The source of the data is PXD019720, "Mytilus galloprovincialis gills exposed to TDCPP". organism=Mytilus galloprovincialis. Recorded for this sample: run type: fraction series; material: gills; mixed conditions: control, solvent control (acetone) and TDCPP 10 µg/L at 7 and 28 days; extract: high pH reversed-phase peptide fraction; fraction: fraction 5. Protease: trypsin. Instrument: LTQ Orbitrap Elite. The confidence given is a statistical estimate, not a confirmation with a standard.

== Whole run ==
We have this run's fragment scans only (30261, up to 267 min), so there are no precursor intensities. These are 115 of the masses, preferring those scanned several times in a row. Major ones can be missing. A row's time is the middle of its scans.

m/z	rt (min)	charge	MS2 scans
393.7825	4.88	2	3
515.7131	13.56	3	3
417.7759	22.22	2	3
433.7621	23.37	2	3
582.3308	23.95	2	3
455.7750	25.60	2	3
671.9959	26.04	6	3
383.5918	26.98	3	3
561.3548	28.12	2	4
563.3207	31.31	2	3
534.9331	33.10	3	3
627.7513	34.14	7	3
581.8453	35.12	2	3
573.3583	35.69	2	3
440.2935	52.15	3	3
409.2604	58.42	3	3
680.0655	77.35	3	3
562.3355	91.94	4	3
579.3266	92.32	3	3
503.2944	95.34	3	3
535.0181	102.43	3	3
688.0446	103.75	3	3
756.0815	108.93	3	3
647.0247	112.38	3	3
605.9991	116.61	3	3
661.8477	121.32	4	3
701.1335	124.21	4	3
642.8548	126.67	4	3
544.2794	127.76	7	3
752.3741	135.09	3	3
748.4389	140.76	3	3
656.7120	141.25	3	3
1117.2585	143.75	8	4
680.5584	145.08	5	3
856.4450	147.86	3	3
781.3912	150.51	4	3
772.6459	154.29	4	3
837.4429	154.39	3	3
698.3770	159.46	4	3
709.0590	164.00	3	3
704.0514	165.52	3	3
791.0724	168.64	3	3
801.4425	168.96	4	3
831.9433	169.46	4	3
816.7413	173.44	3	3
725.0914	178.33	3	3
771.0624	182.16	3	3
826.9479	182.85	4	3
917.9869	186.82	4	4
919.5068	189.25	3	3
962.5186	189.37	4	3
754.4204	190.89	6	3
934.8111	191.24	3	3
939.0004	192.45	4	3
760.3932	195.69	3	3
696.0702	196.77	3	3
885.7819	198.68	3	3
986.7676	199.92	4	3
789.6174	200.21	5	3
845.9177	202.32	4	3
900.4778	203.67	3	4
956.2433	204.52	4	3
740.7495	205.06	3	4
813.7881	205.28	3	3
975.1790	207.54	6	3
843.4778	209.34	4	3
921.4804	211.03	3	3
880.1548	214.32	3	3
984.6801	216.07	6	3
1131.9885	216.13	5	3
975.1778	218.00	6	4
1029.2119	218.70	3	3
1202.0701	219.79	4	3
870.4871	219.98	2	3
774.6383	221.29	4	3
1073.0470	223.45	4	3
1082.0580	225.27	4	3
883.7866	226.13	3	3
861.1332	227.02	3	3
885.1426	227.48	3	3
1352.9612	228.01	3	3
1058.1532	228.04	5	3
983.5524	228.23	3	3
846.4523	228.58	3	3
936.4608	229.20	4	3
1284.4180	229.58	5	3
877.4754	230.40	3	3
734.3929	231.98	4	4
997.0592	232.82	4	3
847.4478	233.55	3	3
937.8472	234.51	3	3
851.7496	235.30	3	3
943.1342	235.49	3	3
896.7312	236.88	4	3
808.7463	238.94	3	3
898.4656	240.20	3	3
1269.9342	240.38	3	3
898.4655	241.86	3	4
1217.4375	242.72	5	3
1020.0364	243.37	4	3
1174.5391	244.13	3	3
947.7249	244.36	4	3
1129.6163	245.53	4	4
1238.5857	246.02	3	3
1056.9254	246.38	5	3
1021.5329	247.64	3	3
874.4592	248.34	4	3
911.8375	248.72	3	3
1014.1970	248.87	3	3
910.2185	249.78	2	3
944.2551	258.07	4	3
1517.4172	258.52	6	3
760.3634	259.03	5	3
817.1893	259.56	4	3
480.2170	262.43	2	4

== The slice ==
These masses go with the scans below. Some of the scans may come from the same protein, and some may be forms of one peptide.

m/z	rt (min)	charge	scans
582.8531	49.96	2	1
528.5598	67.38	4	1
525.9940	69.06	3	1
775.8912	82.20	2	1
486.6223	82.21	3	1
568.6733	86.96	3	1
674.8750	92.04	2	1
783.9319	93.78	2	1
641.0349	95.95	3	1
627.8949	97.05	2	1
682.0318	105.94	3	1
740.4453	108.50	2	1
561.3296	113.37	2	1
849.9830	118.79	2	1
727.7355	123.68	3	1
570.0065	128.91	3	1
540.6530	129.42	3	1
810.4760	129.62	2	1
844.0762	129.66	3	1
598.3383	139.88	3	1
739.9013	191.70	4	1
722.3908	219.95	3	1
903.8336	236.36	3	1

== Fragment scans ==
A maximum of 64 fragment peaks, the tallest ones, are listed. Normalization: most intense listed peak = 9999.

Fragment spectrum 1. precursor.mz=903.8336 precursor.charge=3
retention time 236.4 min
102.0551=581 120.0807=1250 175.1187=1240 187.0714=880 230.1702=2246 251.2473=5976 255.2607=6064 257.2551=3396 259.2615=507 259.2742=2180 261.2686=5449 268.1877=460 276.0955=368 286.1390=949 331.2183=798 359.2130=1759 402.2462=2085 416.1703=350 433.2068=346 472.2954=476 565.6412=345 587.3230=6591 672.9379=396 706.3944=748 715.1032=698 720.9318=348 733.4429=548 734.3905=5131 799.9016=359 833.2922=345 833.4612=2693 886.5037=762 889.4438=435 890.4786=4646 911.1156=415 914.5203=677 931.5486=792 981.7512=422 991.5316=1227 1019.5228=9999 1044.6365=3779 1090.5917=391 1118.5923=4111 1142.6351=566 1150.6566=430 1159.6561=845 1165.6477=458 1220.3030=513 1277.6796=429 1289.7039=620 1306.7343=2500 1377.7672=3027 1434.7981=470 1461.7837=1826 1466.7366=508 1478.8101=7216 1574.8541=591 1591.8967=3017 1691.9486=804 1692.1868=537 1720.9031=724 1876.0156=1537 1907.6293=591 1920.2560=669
First choice: [+229.1629]-ELDFVGEVITAFDLGK[+229.1629]DQVR
Confidence: firm, 99%
Other possibilities: none
Fragment assignments:
102.0551,immonium E
120.0807,immonium F
175.1187,y1
187.0714,GE internal
230.1702,cleaved tag
286.1390,VGE internal
331.2183,a1
359.2130,b1
402.2462,y3
433.2068,FVGE internal
472.2954,b2
587.3230,b3
706.3944,a4
734.3905,b4
833.4612,b5
890.4786,b6
914.5203,y6-NH3
931.5486,y6
991.5316,a7
1019.5228,b7
1044.6365,y7
1090.5917,a8
1118.5923,b8
1142.6351,y8-NH3
1159.6561,y8
1289.7039,y9-NH3
1306.7343,y9
1377.7672,y10
1461.7837,y11-NH3
1478.8101,y11
1591.8967,y12

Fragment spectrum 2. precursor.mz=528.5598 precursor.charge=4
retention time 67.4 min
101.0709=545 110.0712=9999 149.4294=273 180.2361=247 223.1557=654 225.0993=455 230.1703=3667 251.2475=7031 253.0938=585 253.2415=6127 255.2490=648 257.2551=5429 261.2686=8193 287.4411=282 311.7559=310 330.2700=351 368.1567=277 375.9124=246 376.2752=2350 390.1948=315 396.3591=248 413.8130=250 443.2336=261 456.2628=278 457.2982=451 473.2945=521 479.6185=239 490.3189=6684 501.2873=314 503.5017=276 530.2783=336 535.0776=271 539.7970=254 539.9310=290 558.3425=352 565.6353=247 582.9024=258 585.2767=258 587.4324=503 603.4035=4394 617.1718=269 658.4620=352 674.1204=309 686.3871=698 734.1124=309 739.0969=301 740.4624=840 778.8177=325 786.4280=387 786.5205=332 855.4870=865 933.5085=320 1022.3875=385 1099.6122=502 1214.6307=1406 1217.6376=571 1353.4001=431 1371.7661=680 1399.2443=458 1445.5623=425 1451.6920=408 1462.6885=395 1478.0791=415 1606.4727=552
First choice: [+229.1629]-K[+229.1629]AQDNLQDHLNK[+229.1629]
Confidence: firm, 99%
Other possibilities: none
Fragment assignments:
101.0709,immonium Q
110.0712,immonium H
230.1703,cleaved tag
376.2752,y1
473.2945,y2-NH3
490.3189,y2
587.4324,b1
603.4035,y3
658.4620,b2
686.3871,b8 2+
740.4624,y4
786.5205,b3
855.4870,y5
1371.7661,b8

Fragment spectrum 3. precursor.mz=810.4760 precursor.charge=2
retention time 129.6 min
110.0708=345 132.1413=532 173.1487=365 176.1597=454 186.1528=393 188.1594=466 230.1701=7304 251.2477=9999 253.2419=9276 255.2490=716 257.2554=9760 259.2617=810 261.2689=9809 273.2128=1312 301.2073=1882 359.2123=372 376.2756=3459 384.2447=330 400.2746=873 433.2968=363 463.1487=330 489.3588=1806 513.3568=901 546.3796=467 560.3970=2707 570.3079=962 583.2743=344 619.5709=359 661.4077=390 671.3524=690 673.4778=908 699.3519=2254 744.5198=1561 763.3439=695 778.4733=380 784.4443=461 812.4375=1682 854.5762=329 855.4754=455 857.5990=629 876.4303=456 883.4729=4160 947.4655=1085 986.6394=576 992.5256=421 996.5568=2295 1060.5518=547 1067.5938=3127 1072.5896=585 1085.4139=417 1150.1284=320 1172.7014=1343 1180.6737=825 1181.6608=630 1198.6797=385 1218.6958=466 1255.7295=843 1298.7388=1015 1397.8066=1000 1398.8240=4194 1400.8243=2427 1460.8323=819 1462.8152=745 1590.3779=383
First choice: [+229.1629]-AM[+15.9949]GEELAIAIK[+229.1629]
Confidence: firm, 99%
Other possibilities: none
Fragment assignments:
230.1701,cleaved tag
273.2128,a1
301.2073,b1
376.2756,y1
384.2447,b2-CH4SO
489.3588,y2
560.3970,y3
570.3079,b4-CH4SO
673.4778,y4
699.3519,b5-CH4SO
744.5198,y5
763.3439,b5
778.4733,precursor-CH4SO 2+
812.4375,b6-CH4SO
857.5990,y6
876.4303,b6
883.4729,b7-CH4SO
947.4655,b7
986.6394,y7
996.5568,b8-CH4SO
1060.5518,b8
1067.5938,b9-CH4SO
1172.7014,y9
1180.6737,b10-CH4SO

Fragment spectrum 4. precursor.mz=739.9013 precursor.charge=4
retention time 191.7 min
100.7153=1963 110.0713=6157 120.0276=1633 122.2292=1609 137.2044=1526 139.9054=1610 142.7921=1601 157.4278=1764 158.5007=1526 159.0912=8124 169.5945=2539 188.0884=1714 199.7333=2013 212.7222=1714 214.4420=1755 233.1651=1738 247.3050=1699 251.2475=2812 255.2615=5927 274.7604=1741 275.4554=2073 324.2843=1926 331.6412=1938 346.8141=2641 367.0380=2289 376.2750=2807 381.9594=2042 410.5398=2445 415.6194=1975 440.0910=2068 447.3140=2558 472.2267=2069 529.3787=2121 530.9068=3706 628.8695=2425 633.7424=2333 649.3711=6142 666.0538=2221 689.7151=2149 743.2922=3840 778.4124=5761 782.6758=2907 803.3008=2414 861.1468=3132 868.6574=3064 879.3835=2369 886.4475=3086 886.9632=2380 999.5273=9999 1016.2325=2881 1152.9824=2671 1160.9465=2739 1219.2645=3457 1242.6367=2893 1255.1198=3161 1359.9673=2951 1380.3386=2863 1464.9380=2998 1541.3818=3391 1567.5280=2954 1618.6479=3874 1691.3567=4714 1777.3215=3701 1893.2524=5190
First choice: [+229.1629]-GIQENDLHYVLTVPAIWEDSAK[+229.1629]
Confidence: good, 90%
Other possibilities: none
Fragment assignments:
110.0713,immonium H
159.0912,immonium W
376.2750,y1
447.3140,y2
649.3711,y4
778.4124,y5
886.4475,b6
999.5273,b7

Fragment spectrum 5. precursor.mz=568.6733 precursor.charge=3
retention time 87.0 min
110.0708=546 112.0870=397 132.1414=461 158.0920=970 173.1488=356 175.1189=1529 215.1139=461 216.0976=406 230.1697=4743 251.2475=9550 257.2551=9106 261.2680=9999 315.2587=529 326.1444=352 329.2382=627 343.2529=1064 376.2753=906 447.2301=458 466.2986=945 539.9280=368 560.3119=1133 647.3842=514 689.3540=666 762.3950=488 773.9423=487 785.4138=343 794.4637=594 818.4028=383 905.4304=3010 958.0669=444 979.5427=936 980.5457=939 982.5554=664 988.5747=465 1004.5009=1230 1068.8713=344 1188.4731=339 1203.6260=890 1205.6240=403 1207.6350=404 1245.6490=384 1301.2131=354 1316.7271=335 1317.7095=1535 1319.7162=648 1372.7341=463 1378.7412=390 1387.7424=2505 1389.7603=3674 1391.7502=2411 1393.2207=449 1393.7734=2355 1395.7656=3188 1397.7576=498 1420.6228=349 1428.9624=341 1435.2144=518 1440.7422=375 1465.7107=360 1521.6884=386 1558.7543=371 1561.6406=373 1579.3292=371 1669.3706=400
First choice: [+229.1629]-LK[+229.1629]VSEELSQGR
Confidence: good, 90%
Other possibilities: none
Fragment assignments:
112.0870,immonium R-NH3
158.0920,y1-NH3
175.1189,y1
215.1139,y2-NH3
230.1697,cleaved tag
315.2587,a1
343.2529,b1
447.2301,y4
560.3119,y5
689.3540,y6
818.4028,y7
905.4304,y8
1004.5009,y9

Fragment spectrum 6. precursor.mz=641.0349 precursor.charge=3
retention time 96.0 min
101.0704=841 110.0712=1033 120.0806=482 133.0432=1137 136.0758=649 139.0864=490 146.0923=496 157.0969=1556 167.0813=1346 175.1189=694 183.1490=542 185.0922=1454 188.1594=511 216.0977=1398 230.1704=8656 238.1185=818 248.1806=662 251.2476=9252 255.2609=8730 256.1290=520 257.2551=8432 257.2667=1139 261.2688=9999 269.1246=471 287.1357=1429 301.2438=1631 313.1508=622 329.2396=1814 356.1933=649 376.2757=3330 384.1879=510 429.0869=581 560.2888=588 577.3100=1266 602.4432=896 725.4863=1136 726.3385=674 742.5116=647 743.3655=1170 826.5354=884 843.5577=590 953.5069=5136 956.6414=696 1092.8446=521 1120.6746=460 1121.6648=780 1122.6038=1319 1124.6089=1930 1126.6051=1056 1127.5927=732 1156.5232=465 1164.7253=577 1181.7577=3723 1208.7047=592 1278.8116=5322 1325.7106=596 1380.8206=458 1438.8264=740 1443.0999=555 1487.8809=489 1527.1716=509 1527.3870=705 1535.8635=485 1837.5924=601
First choice: PSAGAVC[+57.0215]PPQITPLRK[+229.1629]
Confidence: firm, 99%
Other possibilities: none
Fragment assignments:
101.0704,immonium Q
133.0432,immonium C(cam)
157.0969,a2
167.0813,b2-H2O
185.0922,b2
216.0977,SAG internal
230.1704,cleaved tag
238.1185,b3-H2O
256.1290,b3
287.1357,SAGA internal
313.1508,b4
356.1933,a5
376.2757,y1
384.1879,b5
725.4863,y4-NH3
742.5116,y4
826.5354,y5-NH3
843.5577,y5
956.6414,y6
1164.7253,y8-NH3
1181.7577,y8
1278.8116,y9

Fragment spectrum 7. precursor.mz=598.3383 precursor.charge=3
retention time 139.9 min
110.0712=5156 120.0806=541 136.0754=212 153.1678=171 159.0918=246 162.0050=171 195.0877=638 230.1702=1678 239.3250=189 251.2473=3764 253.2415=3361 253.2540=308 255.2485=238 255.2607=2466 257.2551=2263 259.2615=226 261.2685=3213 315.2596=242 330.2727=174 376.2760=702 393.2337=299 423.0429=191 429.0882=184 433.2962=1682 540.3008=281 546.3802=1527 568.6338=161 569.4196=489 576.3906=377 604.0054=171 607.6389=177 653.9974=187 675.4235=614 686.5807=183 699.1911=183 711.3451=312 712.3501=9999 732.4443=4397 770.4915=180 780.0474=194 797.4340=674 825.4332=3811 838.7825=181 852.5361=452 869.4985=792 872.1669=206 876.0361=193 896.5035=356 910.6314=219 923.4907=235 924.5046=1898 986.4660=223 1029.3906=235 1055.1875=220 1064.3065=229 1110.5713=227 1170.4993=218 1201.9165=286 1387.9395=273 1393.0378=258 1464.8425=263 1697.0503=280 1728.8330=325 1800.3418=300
First choice: [+229.1629]-YFGDIVHGELGK[+229.1629]
Confidence: firm, 99%
Other possibilities: none
Fragment assignments:
110.0712,immonium H
120.0806,immonium F
136.0754,immonium Y
195.0877,HG internal
230.1702,cleaved tag
376.2760,y1
393.2337,b1
433.2962,y2
540.3008,b2
546.3802,y3
675.4235,y4
712.3501,b4
732.4443,y5
797.4340,a5
825.4332,b5
869.4985,y6
896.5035,a6
924.5046,b6

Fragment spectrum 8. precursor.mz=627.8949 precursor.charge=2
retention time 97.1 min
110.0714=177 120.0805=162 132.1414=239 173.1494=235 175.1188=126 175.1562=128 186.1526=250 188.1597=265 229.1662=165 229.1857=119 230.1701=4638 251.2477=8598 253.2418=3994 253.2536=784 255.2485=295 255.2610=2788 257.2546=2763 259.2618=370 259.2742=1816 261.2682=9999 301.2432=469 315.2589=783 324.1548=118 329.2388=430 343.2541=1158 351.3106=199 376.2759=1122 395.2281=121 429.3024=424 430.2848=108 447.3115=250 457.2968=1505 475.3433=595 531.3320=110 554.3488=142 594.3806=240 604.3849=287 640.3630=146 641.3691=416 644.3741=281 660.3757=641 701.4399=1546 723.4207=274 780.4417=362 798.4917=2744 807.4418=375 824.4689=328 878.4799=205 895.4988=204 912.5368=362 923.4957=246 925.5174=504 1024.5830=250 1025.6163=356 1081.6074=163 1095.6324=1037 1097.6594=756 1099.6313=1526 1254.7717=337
First choice: [+229.1629]-LNPPEVK[+229.1629]
Confidence: good, 85%
Other possibilities: another sequence or form (speculative, 15%)
Fragment assignments:
230.1701,cleaved tag
315.2589,a1
343.2541,b1
376.2759,y1
429.3024,a2
457.2968,b2
475.3433,y2
554.3488,b3
604.3849,y3
701.4399,y4
780.4417,b5
798.4917,y5
912.5368,y6

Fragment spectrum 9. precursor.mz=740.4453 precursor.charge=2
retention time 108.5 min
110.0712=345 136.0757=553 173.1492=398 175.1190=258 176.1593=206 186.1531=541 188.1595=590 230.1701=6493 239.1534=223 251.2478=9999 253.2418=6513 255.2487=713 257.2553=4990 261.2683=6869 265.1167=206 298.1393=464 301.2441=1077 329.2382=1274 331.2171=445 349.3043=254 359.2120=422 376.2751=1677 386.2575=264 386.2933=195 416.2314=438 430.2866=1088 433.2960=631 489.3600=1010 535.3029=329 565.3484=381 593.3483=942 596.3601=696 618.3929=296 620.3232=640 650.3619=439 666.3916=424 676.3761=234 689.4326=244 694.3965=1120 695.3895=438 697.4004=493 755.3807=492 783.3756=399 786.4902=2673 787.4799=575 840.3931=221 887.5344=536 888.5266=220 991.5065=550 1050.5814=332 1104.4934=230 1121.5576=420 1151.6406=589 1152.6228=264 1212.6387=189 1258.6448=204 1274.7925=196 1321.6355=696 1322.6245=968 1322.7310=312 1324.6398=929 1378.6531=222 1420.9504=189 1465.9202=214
First choice: [+229.1629]-VTYTPAEIK[+229.1629]
Confidence: firm, 99%
Other possibilities: none
Fragment assignments:
136.0757,immonium Y
230.1701,cleaved tag
298.1393,PAE internal
301.2441,a1
329.2382,b1
376.2751,y1
430.2866,b2
489.3600,y2
565.3484,a3
593.3483,b3
618.3929,y3
676.3761,b4-H2O
689.4326,y4
694.3965,b4
786.4902,y5
887.5344,y6
1151.6406,y8

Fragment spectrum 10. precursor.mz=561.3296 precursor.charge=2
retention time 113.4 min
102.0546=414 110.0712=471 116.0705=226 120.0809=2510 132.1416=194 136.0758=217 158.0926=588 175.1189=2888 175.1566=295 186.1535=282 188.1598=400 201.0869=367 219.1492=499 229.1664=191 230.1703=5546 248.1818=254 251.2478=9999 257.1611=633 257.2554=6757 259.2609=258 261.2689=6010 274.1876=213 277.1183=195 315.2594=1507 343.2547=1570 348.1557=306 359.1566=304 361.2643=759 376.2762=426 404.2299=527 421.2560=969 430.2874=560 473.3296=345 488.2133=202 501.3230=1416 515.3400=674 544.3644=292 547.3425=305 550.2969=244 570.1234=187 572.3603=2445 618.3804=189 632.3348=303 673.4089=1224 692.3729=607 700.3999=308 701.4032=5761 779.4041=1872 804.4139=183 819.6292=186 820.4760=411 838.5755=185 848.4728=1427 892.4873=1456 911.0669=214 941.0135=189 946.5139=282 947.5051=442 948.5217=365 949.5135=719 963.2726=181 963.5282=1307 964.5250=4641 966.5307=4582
First choice: [+229.1629]-LSAAEFVR
Confidence: firm, 99%
Other possibilities: none
Fragment assignments:
102.0546,immonium E
120.0809,immonium F
158.0926,y1-NH3
175.1189,y1
230.1703,cleaved tag
257.1611,y2-NH3
274.1876,y2
315.2594,a1
343.2547,b1
348.1557,AEF internal
359.1566,SAAE internal
404.2299,y3-NH3
421.2560,y3
430.2874,b2
473.3296,a3
501.3230,b3
544.3644,a4
550.2969,y4
572.3603,b4
673.4089,a5
692.3729,y6
701.4032,b5
779.4041,y7
820.4760,a6
848.4728,b6

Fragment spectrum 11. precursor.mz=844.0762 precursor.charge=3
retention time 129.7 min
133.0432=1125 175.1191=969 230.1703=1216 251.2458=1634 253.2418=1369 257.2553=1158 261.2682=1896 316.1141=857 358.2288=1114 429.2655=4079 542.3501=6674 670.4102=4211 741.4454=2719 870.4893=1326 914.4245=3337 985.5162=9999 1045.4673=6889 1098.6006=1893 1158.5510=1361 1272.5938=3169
First choice: [+229.1629]-QAIQAEDLC[+57.0215]NIMNNC[+57.0215]HTIR
Confidence: firm, 99%
Other possibilities: none
Fragment assignments:
133.0432,immonium C(cam)
175.1191,y1
230.1703,cleaved tag
316.1141,AED internal
358.2288,b1
429.2655,b2
542.3501,b3
670.4102,b4
741.4454,b5
870.4893,b6
914.4245,y7
985.5162,b7
1045.4673,y8
1098.6006,b8
1158.5510,y9
1272.5938,y10

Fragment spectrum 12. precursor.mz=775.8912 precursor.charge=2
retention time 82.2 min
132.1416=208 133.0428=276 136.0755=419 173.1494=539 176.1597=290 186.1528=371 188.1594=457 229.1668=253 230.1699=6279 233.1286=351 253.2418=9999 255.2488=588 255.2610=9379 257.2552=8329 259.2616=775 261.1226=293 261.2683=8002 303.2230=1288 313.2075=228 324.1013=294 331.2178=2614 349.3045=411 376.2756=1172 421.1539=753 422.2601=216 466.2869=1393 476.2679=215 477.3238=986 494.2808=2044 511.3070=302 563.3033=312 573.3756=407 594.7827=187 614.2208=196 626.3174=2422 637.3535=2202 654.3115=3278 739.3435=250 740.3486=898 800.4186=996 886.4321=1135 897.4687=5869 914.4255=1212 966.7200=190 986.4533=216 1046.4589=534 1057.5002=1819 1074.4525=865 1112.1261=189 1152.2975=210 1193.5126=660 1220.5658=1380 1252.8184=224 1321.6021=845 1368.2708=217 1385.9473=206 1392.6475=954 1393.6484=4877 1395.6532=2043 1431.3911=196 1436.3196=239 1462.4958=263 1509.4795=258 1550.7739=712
First choice: [+229.1629]-TYC[+57.0215]PYC[+57.0215]TK[+229.1629]
Confidence: firm, 99%
Other possibilities: none
Fragment assignments:
133.0428,immonium C(cam)
136.0755,immonium Y
230.1699,cleaved tag
303.2230,a1
331.2178,b1
376.2756,y1
421.1539,YC[+57.0215]P internal
466.2869,a2
476.2679,b2-H2O
477.3238,y2
494.2808,b2
626.3174,a3
637.3535,y3
654.3115,b3
800.4186,y4
886.4321,a5
897.4687,y5
914.4255,b5
1046.4589,a6
1057.5002,y6
1074.4525,b6
1220.5658,y7
1550.7739,precursor

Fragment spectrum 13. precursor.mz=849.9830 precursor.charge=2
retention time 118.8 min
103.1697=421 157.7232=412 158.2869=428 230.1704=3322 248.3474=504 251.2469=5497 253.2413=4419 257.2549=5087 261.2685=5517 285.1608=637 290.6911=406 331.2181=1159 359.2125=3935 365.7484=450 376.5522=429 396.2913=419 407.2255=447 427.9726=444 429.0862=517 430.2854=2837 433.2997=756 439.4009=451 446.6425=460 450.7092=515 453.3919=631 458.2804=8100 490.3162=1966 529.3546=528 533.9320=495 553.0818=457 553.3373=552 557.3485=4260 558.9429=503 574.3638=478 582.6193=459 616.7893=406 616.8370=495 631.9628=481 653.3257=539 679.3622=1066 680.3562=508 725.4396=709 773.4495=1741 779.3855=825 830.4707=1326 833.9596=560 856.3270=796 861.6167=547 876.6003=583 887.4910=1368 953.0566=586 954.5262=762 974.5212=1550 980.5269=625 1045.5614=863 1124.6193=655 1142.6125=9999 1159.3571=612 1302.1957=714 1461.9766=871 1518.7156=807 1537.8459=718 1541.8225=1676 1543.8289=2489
First choice: [+229.1629]-EVVPASGGPWGGK[+229.1629]
Confidence: firm, 99%
Other possibilities: none
Fragment assignments:
230.1704,cleaved tag
331.2181,a1
359.2125,b1
407.2255,y6-NH3 2+
430.2854,a2
433.2997,y2
458.2804,b2
490.3162,y3
529.3546,a3
557.3485,b3
725.4396,b5
773.4495,y5
830.4707,y6
887.4910,y7
974.5212,y8
1045.5614,y9
1142.6125,y10

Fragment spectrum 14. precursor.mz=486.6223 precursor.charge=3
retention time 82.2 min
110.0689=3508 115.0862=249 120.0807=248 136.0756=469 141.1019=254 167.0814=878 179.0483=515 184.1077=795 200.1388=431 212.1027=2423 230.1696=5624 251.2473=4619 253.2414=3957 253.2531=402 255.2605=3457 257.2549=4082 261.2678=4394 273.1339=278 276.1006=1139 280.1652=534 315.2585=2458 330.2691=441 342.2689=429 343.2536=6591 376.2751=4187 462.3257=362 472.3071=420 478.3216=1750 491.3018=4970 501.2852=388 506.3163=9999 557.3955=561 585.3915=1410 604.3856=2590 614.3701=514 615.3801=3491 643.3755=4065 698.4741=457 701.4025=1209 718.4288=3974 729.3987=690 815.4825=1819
First choice: [+229.1629]-IYHPNIDK[+229.1629]
Confidence: firm, 99%
Other possibilities: none
Fragment assignments:
110.0689,immonium H
136.0756,immonium Y
184.1077,PN-CO internal
212.1027,PN internal
230.1696,cleaved tag
315.2585,a1
343.2536,b1
376.2751,y1
478.3216,a2
491.3018,y2
506.3163,b2
604.3856,y3
615.3801,a3
643.3755,b3
701.4025,y4-NH3
718.4288,y4
815.4825,y5

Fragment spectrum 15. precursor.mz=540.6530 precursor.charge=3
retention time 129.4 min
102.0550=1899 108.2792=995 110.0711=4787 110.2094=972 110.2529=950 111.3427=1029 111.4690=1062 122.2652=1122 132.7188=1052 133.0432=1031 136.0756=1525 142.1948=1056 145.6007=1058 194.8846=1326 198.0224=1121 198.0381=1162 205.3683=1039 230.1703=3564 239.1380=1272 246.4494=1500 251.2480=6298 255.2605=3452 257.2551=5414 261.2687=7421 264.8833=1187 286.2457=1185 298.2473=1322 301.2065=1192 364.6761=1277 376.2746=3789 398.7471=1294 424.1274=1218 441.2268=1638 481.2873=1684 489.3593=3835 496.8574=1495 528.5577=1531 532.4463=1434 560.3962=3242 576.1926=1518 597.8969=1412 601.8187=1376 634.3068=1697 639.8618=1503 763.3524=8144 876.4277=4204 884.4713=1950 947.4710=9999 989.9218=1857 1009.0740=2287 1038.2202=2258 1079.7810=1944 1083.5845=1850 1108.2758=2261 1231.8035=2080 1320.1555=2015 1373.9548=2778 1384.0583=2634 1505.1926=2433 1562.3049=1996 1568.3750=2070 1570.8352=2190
Same neutral mass as scan 3, at another charge and at about the same time. Shared peaks include that scan's b1, b5, b6, b7, y1, y2 and y3.
First choice: [+229.1629]-AM[+15.9949]GEELAIAIK[+229.1629]
Confidence: firm, 99%
Other possibilities: none
Fragment assignments:
102.0550,immonium E
230.1703,cleaved tag
301.2065,b1
376.2746,y1
489.3593,y2
560.3962,y3
634.3068,b4
763.3524,b5
876.4277,b6
947.4710,b7

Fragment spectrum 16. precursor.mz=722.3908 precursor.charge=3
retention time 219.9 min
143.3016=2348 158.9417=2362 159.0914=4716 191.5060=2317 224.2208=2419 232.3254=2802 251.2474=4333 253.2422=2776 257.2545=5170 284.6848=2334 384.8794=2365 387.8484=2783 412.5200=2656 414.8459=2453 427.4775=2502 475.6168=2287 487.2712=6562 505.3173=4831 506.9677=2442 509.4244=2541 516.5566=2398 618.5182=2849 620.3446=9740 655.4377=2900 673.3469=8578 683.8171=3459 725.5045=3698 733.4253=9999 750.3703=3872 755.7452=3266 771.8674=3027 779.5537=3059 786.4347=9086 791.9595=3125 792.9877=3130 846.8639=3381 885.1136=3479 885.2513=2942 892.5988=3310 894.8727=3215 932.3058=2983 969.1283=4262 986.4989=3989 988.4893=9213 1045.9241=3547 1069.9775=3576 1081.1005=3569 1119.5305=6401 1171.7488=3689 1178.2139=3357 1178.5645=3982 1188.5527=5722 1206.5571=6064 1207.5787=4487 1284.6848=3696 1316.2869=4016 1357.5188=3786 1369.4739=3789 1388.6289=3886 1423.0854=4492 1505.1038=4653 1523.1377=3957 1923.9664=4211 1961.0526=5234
First choice: [+229.1629]-EQWLSDMSLILDEK[+229.1629]
Confidence: firm, 99%
Other possibilities: none
Fragment assignments:
159.0914,immonium W
487.2712,b2
505.3173,y2
620.3446,y3
673.3469,b3
733.4253,y4
786.4347,b4
988.4893,b6
1119.5305,b7
1178.5645,a8
1188.5527,b8-H2O
1206.5571,b8

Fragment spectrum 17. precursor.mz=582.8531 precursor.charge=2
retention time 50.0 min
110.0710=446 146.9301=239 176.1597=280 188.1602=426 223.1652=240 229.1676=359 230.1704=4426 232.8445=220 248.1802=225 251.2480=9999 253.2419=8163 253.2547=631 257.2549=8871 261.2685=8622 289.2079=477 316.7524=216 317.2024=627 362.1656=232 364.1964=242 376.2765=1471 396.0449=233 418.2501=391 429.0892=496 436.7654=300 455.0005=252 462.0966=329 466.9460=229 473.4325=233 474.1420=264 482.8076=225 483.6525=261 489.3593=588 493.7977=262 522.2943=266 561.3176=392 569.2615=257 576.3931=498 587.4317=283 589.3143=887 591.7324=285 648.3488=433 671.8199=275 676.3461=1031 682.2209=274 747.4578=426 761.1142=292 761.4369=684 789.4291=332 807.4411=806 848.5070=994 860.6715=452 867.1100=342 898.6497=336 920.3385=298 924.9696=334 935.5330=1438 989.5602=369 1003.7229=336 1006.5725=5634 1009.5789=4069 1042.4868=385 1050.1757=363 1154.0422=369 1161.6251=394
First choice: [+229.1629]-STGNSLK[+229.1629]
Confidence: good, 90%
Other possibilities: none
Fragment assignments:
230.1704,cleaved tag
289.2079,a1
317.2024,b1
376.2765,y1
418.2501,b2
489.3593,y2
561.3176,a4
576.3931,y3
589.3143,b4
648.3488,a5
676.3461,b5
747.4578,y5
761.4369,a6
789.4291,b6
848.5070,y6

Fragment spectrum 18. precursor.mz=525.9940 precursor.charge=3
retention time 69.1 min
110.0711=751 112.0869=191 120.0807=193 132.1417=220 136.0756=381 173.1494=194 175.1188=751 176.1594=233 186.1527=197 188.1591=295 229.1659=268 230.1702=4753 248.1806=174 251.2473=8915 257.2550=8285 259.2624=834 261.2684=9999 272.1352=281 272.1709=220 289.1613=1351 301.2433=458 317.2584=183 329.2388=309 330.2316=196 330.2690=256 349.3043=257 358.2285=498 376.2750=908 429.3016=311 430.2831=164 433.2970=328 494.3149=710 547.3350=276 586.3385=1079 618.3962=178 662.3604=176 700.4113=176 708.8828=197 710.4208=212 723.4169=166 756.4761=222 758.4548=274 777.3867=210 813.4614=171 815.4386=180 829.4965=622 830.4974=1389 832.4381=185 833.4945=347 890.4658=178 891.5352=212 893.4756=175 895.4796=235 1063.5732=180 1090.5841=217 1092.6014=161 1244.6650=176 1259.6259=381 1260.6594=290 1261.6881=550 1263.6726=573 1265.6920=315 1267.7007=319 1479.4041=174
First choice: [+229.1629]-VK[+229.1629]IDDNGK[+229.1629]
Confidence: good, 90%
Other possibilities: none
Fragment assignments:
230.1702,cleaved tag
301.2433,a1
329.2388,b1
376.2750,y1
433.2970,y2
547.3350,y3
662.3604,y4
777.3867,y5
890.4658,y6

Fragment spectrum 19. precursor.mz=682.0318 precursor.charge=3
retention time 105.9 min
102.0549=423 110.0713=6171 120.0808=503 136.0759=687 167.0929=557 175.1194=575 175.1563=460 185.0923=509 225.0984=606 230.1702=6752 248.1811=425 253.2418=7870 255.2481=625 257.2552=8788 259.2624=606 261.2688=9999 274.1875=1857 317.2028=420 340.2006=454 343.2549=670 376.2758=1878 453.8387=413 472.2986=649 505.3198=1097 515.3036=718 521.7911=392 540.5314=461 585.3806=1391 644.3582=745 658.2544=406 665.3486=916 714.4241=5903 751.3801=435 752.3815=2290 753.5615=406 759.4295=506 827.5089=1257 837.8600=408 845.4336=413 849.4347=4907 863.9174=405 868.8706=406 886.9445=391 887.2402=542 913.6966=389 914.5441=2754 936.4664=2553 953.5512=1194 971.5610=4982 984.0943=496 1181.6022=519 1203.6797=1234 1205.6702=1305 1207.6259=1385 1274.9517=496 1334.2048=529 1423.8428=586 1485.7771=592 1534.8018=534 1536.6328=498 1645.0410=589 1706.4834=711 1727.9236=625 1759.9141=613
First choice: [+229.1629]-LELEISGHSPSC[+57.0215]EK[+229.1629]
Confidence: firm, 99%
Other possibilities: none
Fragment assignments:
102.0549,immonium E
110.0713,immonium H
230.1702,cleaved tag
343.2549,b1
376.2758,y1
472.2986,b2
505.3198,y2
585.3806,b3
665.3486,y3
714.4241,b4
752.3815,y4
827.5089,b5
849.4347,y5
914.5441,b6
936.4664,y6
953.5512,b7-H2O
971.5610,b7

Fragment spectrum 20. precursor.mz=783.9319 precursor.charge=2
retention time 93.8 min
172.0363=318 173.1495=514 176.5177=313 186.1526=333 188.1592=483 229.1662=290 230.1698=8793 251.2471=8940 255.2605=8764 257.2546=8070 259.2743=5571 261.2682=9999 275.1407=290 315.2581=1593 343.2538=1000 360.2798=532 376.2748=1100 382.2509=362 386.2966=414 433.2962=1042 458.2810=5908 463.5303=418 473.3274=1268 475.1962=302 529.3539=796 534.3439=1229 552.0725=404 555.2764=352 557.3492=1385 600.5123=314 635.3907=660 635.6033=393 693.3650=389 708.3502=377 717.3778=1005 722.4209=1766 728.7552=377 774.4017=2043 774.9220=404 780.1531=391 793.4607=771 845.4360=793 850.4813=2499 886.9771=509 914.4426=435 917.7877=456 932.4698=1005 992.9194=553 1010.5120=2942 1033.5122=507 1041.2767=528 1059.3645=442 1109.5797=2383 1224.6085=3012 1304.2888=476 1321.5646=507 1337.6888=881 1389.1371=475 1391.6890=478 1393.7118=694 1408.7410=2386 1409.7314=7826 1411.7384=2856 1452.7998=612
First choice: [+229.1629]-IDVC[+57.0215]GASTTGK[+229.1629]
Confidence: firm, 99%
Other possibilities: none
Fragment assignments:
230.1698,cleaved tag
315.2581,a1
343.2538,b1
376.2748,y1
433.2962,y2
458.2810,b2
529.3539,a3
534.3439,y3
557.3492,b3
635.3907,y4
717.3778,b4
722.4209,y5
774.4017,b5
774.9220,precursor-H2O 2+
793.4607,y6
845.4360,b6
850.4813,y7
932.4698,b7
1010.5120,y8
1033.5122,b8
1109.5797,y9
1224.6085,y10

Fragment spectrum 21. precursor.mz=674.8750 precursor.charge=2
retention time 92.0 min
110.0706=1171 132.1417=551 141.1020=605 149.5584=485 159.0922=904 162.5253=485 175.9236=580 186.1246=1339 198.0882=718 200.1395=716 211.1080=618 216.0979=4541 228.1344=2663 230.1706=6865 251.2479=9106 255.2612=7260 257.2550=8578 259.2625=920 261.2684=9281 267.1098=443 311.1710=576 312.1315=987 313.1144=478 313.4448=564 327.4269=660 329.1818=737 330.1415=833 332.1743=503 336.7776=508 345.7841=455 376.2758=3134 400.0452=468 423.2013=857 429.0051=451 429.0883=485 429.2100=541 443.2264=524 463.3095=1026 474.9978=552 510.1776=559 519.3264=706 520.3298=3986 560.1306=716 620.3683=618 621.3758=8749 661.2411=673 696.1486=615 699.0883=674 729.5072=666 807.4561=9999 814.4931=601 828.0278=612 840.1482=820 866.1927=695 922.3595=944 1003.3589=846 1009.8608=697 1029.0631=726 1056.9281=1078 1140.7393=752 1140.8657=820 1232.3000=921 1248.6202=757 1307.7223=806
First choice: INTNIWSGSK[+229.1629]
Confidence: good, 85%
Other possibilities: another sequence or form (speculative, 15%)
Fragment assignments:
159.0922,immonium W
200.1395,a2
211.1080,b2-NH3
228.1344,b2
230.1706,cleaved tag
311.1710,b3-H2O
329.1818,b3
376.2758,y1
443.2264,b4
463.3095,y2
520.3298,y3

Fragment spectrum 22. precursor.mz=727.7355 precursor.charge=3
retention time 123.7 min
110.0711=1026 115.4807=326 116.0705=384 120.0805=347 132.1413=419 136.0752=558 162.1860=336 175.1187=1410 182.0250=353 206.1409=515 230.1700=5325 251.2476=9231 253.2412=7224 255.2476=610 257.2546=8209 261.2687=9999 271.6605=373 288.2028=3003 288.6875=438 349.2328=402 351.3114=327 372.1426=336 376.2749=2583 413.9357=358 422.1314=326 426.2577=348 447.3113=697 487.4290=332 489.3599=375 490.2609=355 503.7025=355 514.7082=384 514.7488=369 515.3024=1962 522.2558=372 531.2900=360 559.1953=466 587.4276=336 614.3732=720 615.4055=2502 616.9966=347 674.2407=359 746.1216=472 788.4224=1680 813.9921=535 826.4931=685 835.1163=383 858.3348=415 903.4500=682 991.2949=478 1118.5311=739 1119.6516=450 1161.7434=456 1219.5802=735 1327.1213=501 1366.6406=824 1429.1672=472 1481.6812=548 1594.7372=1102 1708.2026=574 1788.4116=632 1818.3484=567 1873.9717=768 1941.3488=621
First choice: [+229.1629]-K[+229.1629]IDFTSQDSGIQDLR
Confidence: good, 90%
Other possibilities: none
Fragment assignments:
120.0805,immonium F
175.1187,y1
230.1700,cleaved tag
288.2028,y2
531.2900,y4
587.4276,b1
788.4224,y7
903.4500,y8
1118.5311,y10
1219.5802,y11
1366.6406,y12
1481.6812,y13

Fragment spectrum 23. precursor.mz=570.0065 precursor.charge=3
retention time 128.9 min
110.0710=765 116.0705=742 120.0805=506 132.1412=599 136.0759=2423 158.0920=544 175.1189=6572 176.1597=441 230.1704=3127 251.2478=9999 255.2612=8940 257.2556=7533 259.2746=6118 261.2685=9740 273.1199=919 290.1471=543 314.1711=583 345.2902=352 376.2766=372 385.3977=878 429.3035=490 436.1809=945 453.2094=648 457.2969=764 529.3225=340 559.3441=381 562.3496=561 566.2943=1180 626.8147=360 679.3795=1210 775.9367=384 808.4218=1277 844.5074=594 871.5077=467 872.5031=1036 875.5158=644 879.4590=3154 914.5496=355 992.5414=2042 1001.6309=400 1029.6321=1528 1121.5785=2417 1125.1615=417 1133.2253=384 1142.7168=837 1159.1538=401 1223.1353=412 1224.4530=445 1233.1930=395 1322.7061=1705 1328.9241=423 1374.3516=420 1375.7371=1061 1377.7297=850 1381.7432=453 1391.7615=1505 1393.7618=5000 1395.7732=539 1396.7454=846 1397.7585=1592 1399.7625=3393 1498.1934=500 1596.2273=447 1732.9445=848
First choice: [+229.1629]-K[+229.1629]EIAEILYDR
Confidence: firm, 99%
Other possibilities: none
Fragment assignments:
136.0759,immonium Y
158.0920,y1-NH3
175.1189,y1
230.1704,cleaved tag
273.1199,y2-NH3
290.1471,y2
314.1711,EIA internal
436.1809,y3-NH3
453.2094,y3
566.2943,y4
679.3795,y5
808.4218,y6
879.4590,y7
992.5414,y8
1029.6321,b5
1121.5785,y9
1142.7168,b6

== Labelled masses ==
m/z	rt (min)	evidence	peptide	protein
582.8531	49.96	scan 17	[+229.1629]-STGNSLK[+229.1629]	Citrate transport protein (A0A8B6GQ82)
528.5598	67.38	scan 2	[+229.1629]-K[+229.1629]AQDNLQDHLNK[+229.1629]	Spectrin beta (A0A8B6F9T9)
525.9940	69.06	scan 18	[+229.1629]-VK[+229.1629]IDDNGK[+229.1629]	Spectrin beta (A0A8B6F9T9)
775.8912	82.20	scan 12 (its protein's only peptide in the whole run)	[+229.1629]-TYC[+57.0215]PYC[+57.0215]TK[+229.1629]	Glutaredoxin 3 (A0A8B6F9G8) (rests on one peptide)
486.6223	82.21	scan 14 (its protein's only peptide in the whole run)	[+229.1629]-IYHPNIDK[+229.1629]	Ubiquitin-conjugating enzyme E2 N (A0A8B6D0B7) (rests on one peptide)
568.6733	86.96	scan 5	[+229.1629]-LK[+229.1629]VSEELSQGR	Actin-related protein 3 (A0A8B6HDJ4)
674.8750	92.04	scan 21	INTNIWSGSK[+229.1629]	Heat shock 70 kDa protein (A0A8B6ET28)
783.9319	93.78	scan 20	[+229.1629]-IDVC[+57.0215]GASTTGK[+229.1629]	Spectrin beta (A0A8B6F9T9)
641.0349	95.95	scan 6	PSAGAVC[+57.0215]PPQITPLRK[+229.1629]	Annexin (A0A8B6F861)
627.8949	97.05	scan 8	[+229.1629]-LNPPEVK[+229.1629]	Proteasome subunit alpha type-2 (A0A8B6EMV2)
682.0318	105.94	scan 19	[+229.1629]-LELEISGHSPSC[+57.0215]EK[+229.1629]	Spectrin beta (A0A8B6F9T9)
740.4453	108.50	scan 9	[+229.1629]-VTYTPAEIK[+229.1629]	phenylalanine 4-monooxygenase (A0A8B6DP95)
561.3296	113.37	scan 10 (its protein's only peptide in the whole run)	[+229.1629]-LSAAEFVR	EF-hand domain-containing protein (A0A8B6CRE6) (rests on one peptide)
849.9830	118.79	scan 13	[+229.1629]-EVVPASGGPWGGK[+229.1629]	Heat shock 70 kDa protein (A0A8B6ET28)
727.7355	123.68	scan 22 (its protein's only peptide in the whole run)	[+229.1629]-K[+229.1629]IDFTSQDSGIQDLR	CLIP-associating protein 1/2 (A0A8B6HB63) (rests on one peptide)
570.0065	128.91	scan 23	[+229.1629]-K[+229.1629]EIAEILYDR	Shell nacre collagen-like protein 1 (A0A0K0PUP6)
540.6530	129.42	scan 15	[+229.1629]-AM[+15.9949]GEELAIAIK[+229.1629]	Translation initiation factor 5A (A0A8B6BUC5)
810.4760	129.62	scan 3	[+229.1629]-AM[+15.9949]GEELAIAIK[+229.1629]	Translation initiation factor 5A (A0A8B6BUC5)
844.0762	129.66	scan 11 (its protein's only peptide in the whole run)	[+229.1629]-QAIQAEDLC[+57.0215]NIMNNC[+57.0215]HTIR	EF-hand domain-containing protein (A0A8B6FWE6) (rests on one peptide)
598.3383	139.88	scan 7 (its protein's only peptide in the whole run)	[+229.1629]-YFGDIVHGELGK[+229.1629]	COII (rests on one peptide)
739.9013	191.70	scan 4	[+229.1629]-GIQENDLHYVLTVPAIWEDSAK[+229.1629]	Heat shock 70 kDa protein (A0A8B6ET28)
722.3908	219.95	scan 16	[+229.1629]-EQWLSDMSLILDEK[+229.1629]	Spectrin beta (A0A8B6F9T9)
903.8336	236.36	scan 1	[+229.1629]-ELDFVGEVITAFDLGK[+229.1629]DQVR	Shell nacre collagen-like protein 1 (A0A0K0PUP6)

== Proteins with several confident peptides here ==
- Scans 1 and 23: 2 peptides of Shell nacre collagen-like protein 1 (A0A0K0PUP6). These scans cover residues 58-77 and 100-109 of its 180 residues.
- Scans 2, 16, 18, 19 and 20: 5 peptides of Spectrin beta (MGAL_10B018928, A0A8B6F9T9). These scans cover residues 452-465, 568-575, 671-681, 1631-1644 and 1771-1782 of its 2377 residues.
- Scans 4, 13 and 21: 3 peptides of Heat shock 70 kDa protein (MGAL_10B050492, A0A8B6ET28). These scans cover residues 37-46, 143-164 and 246-258 of its 578 residues.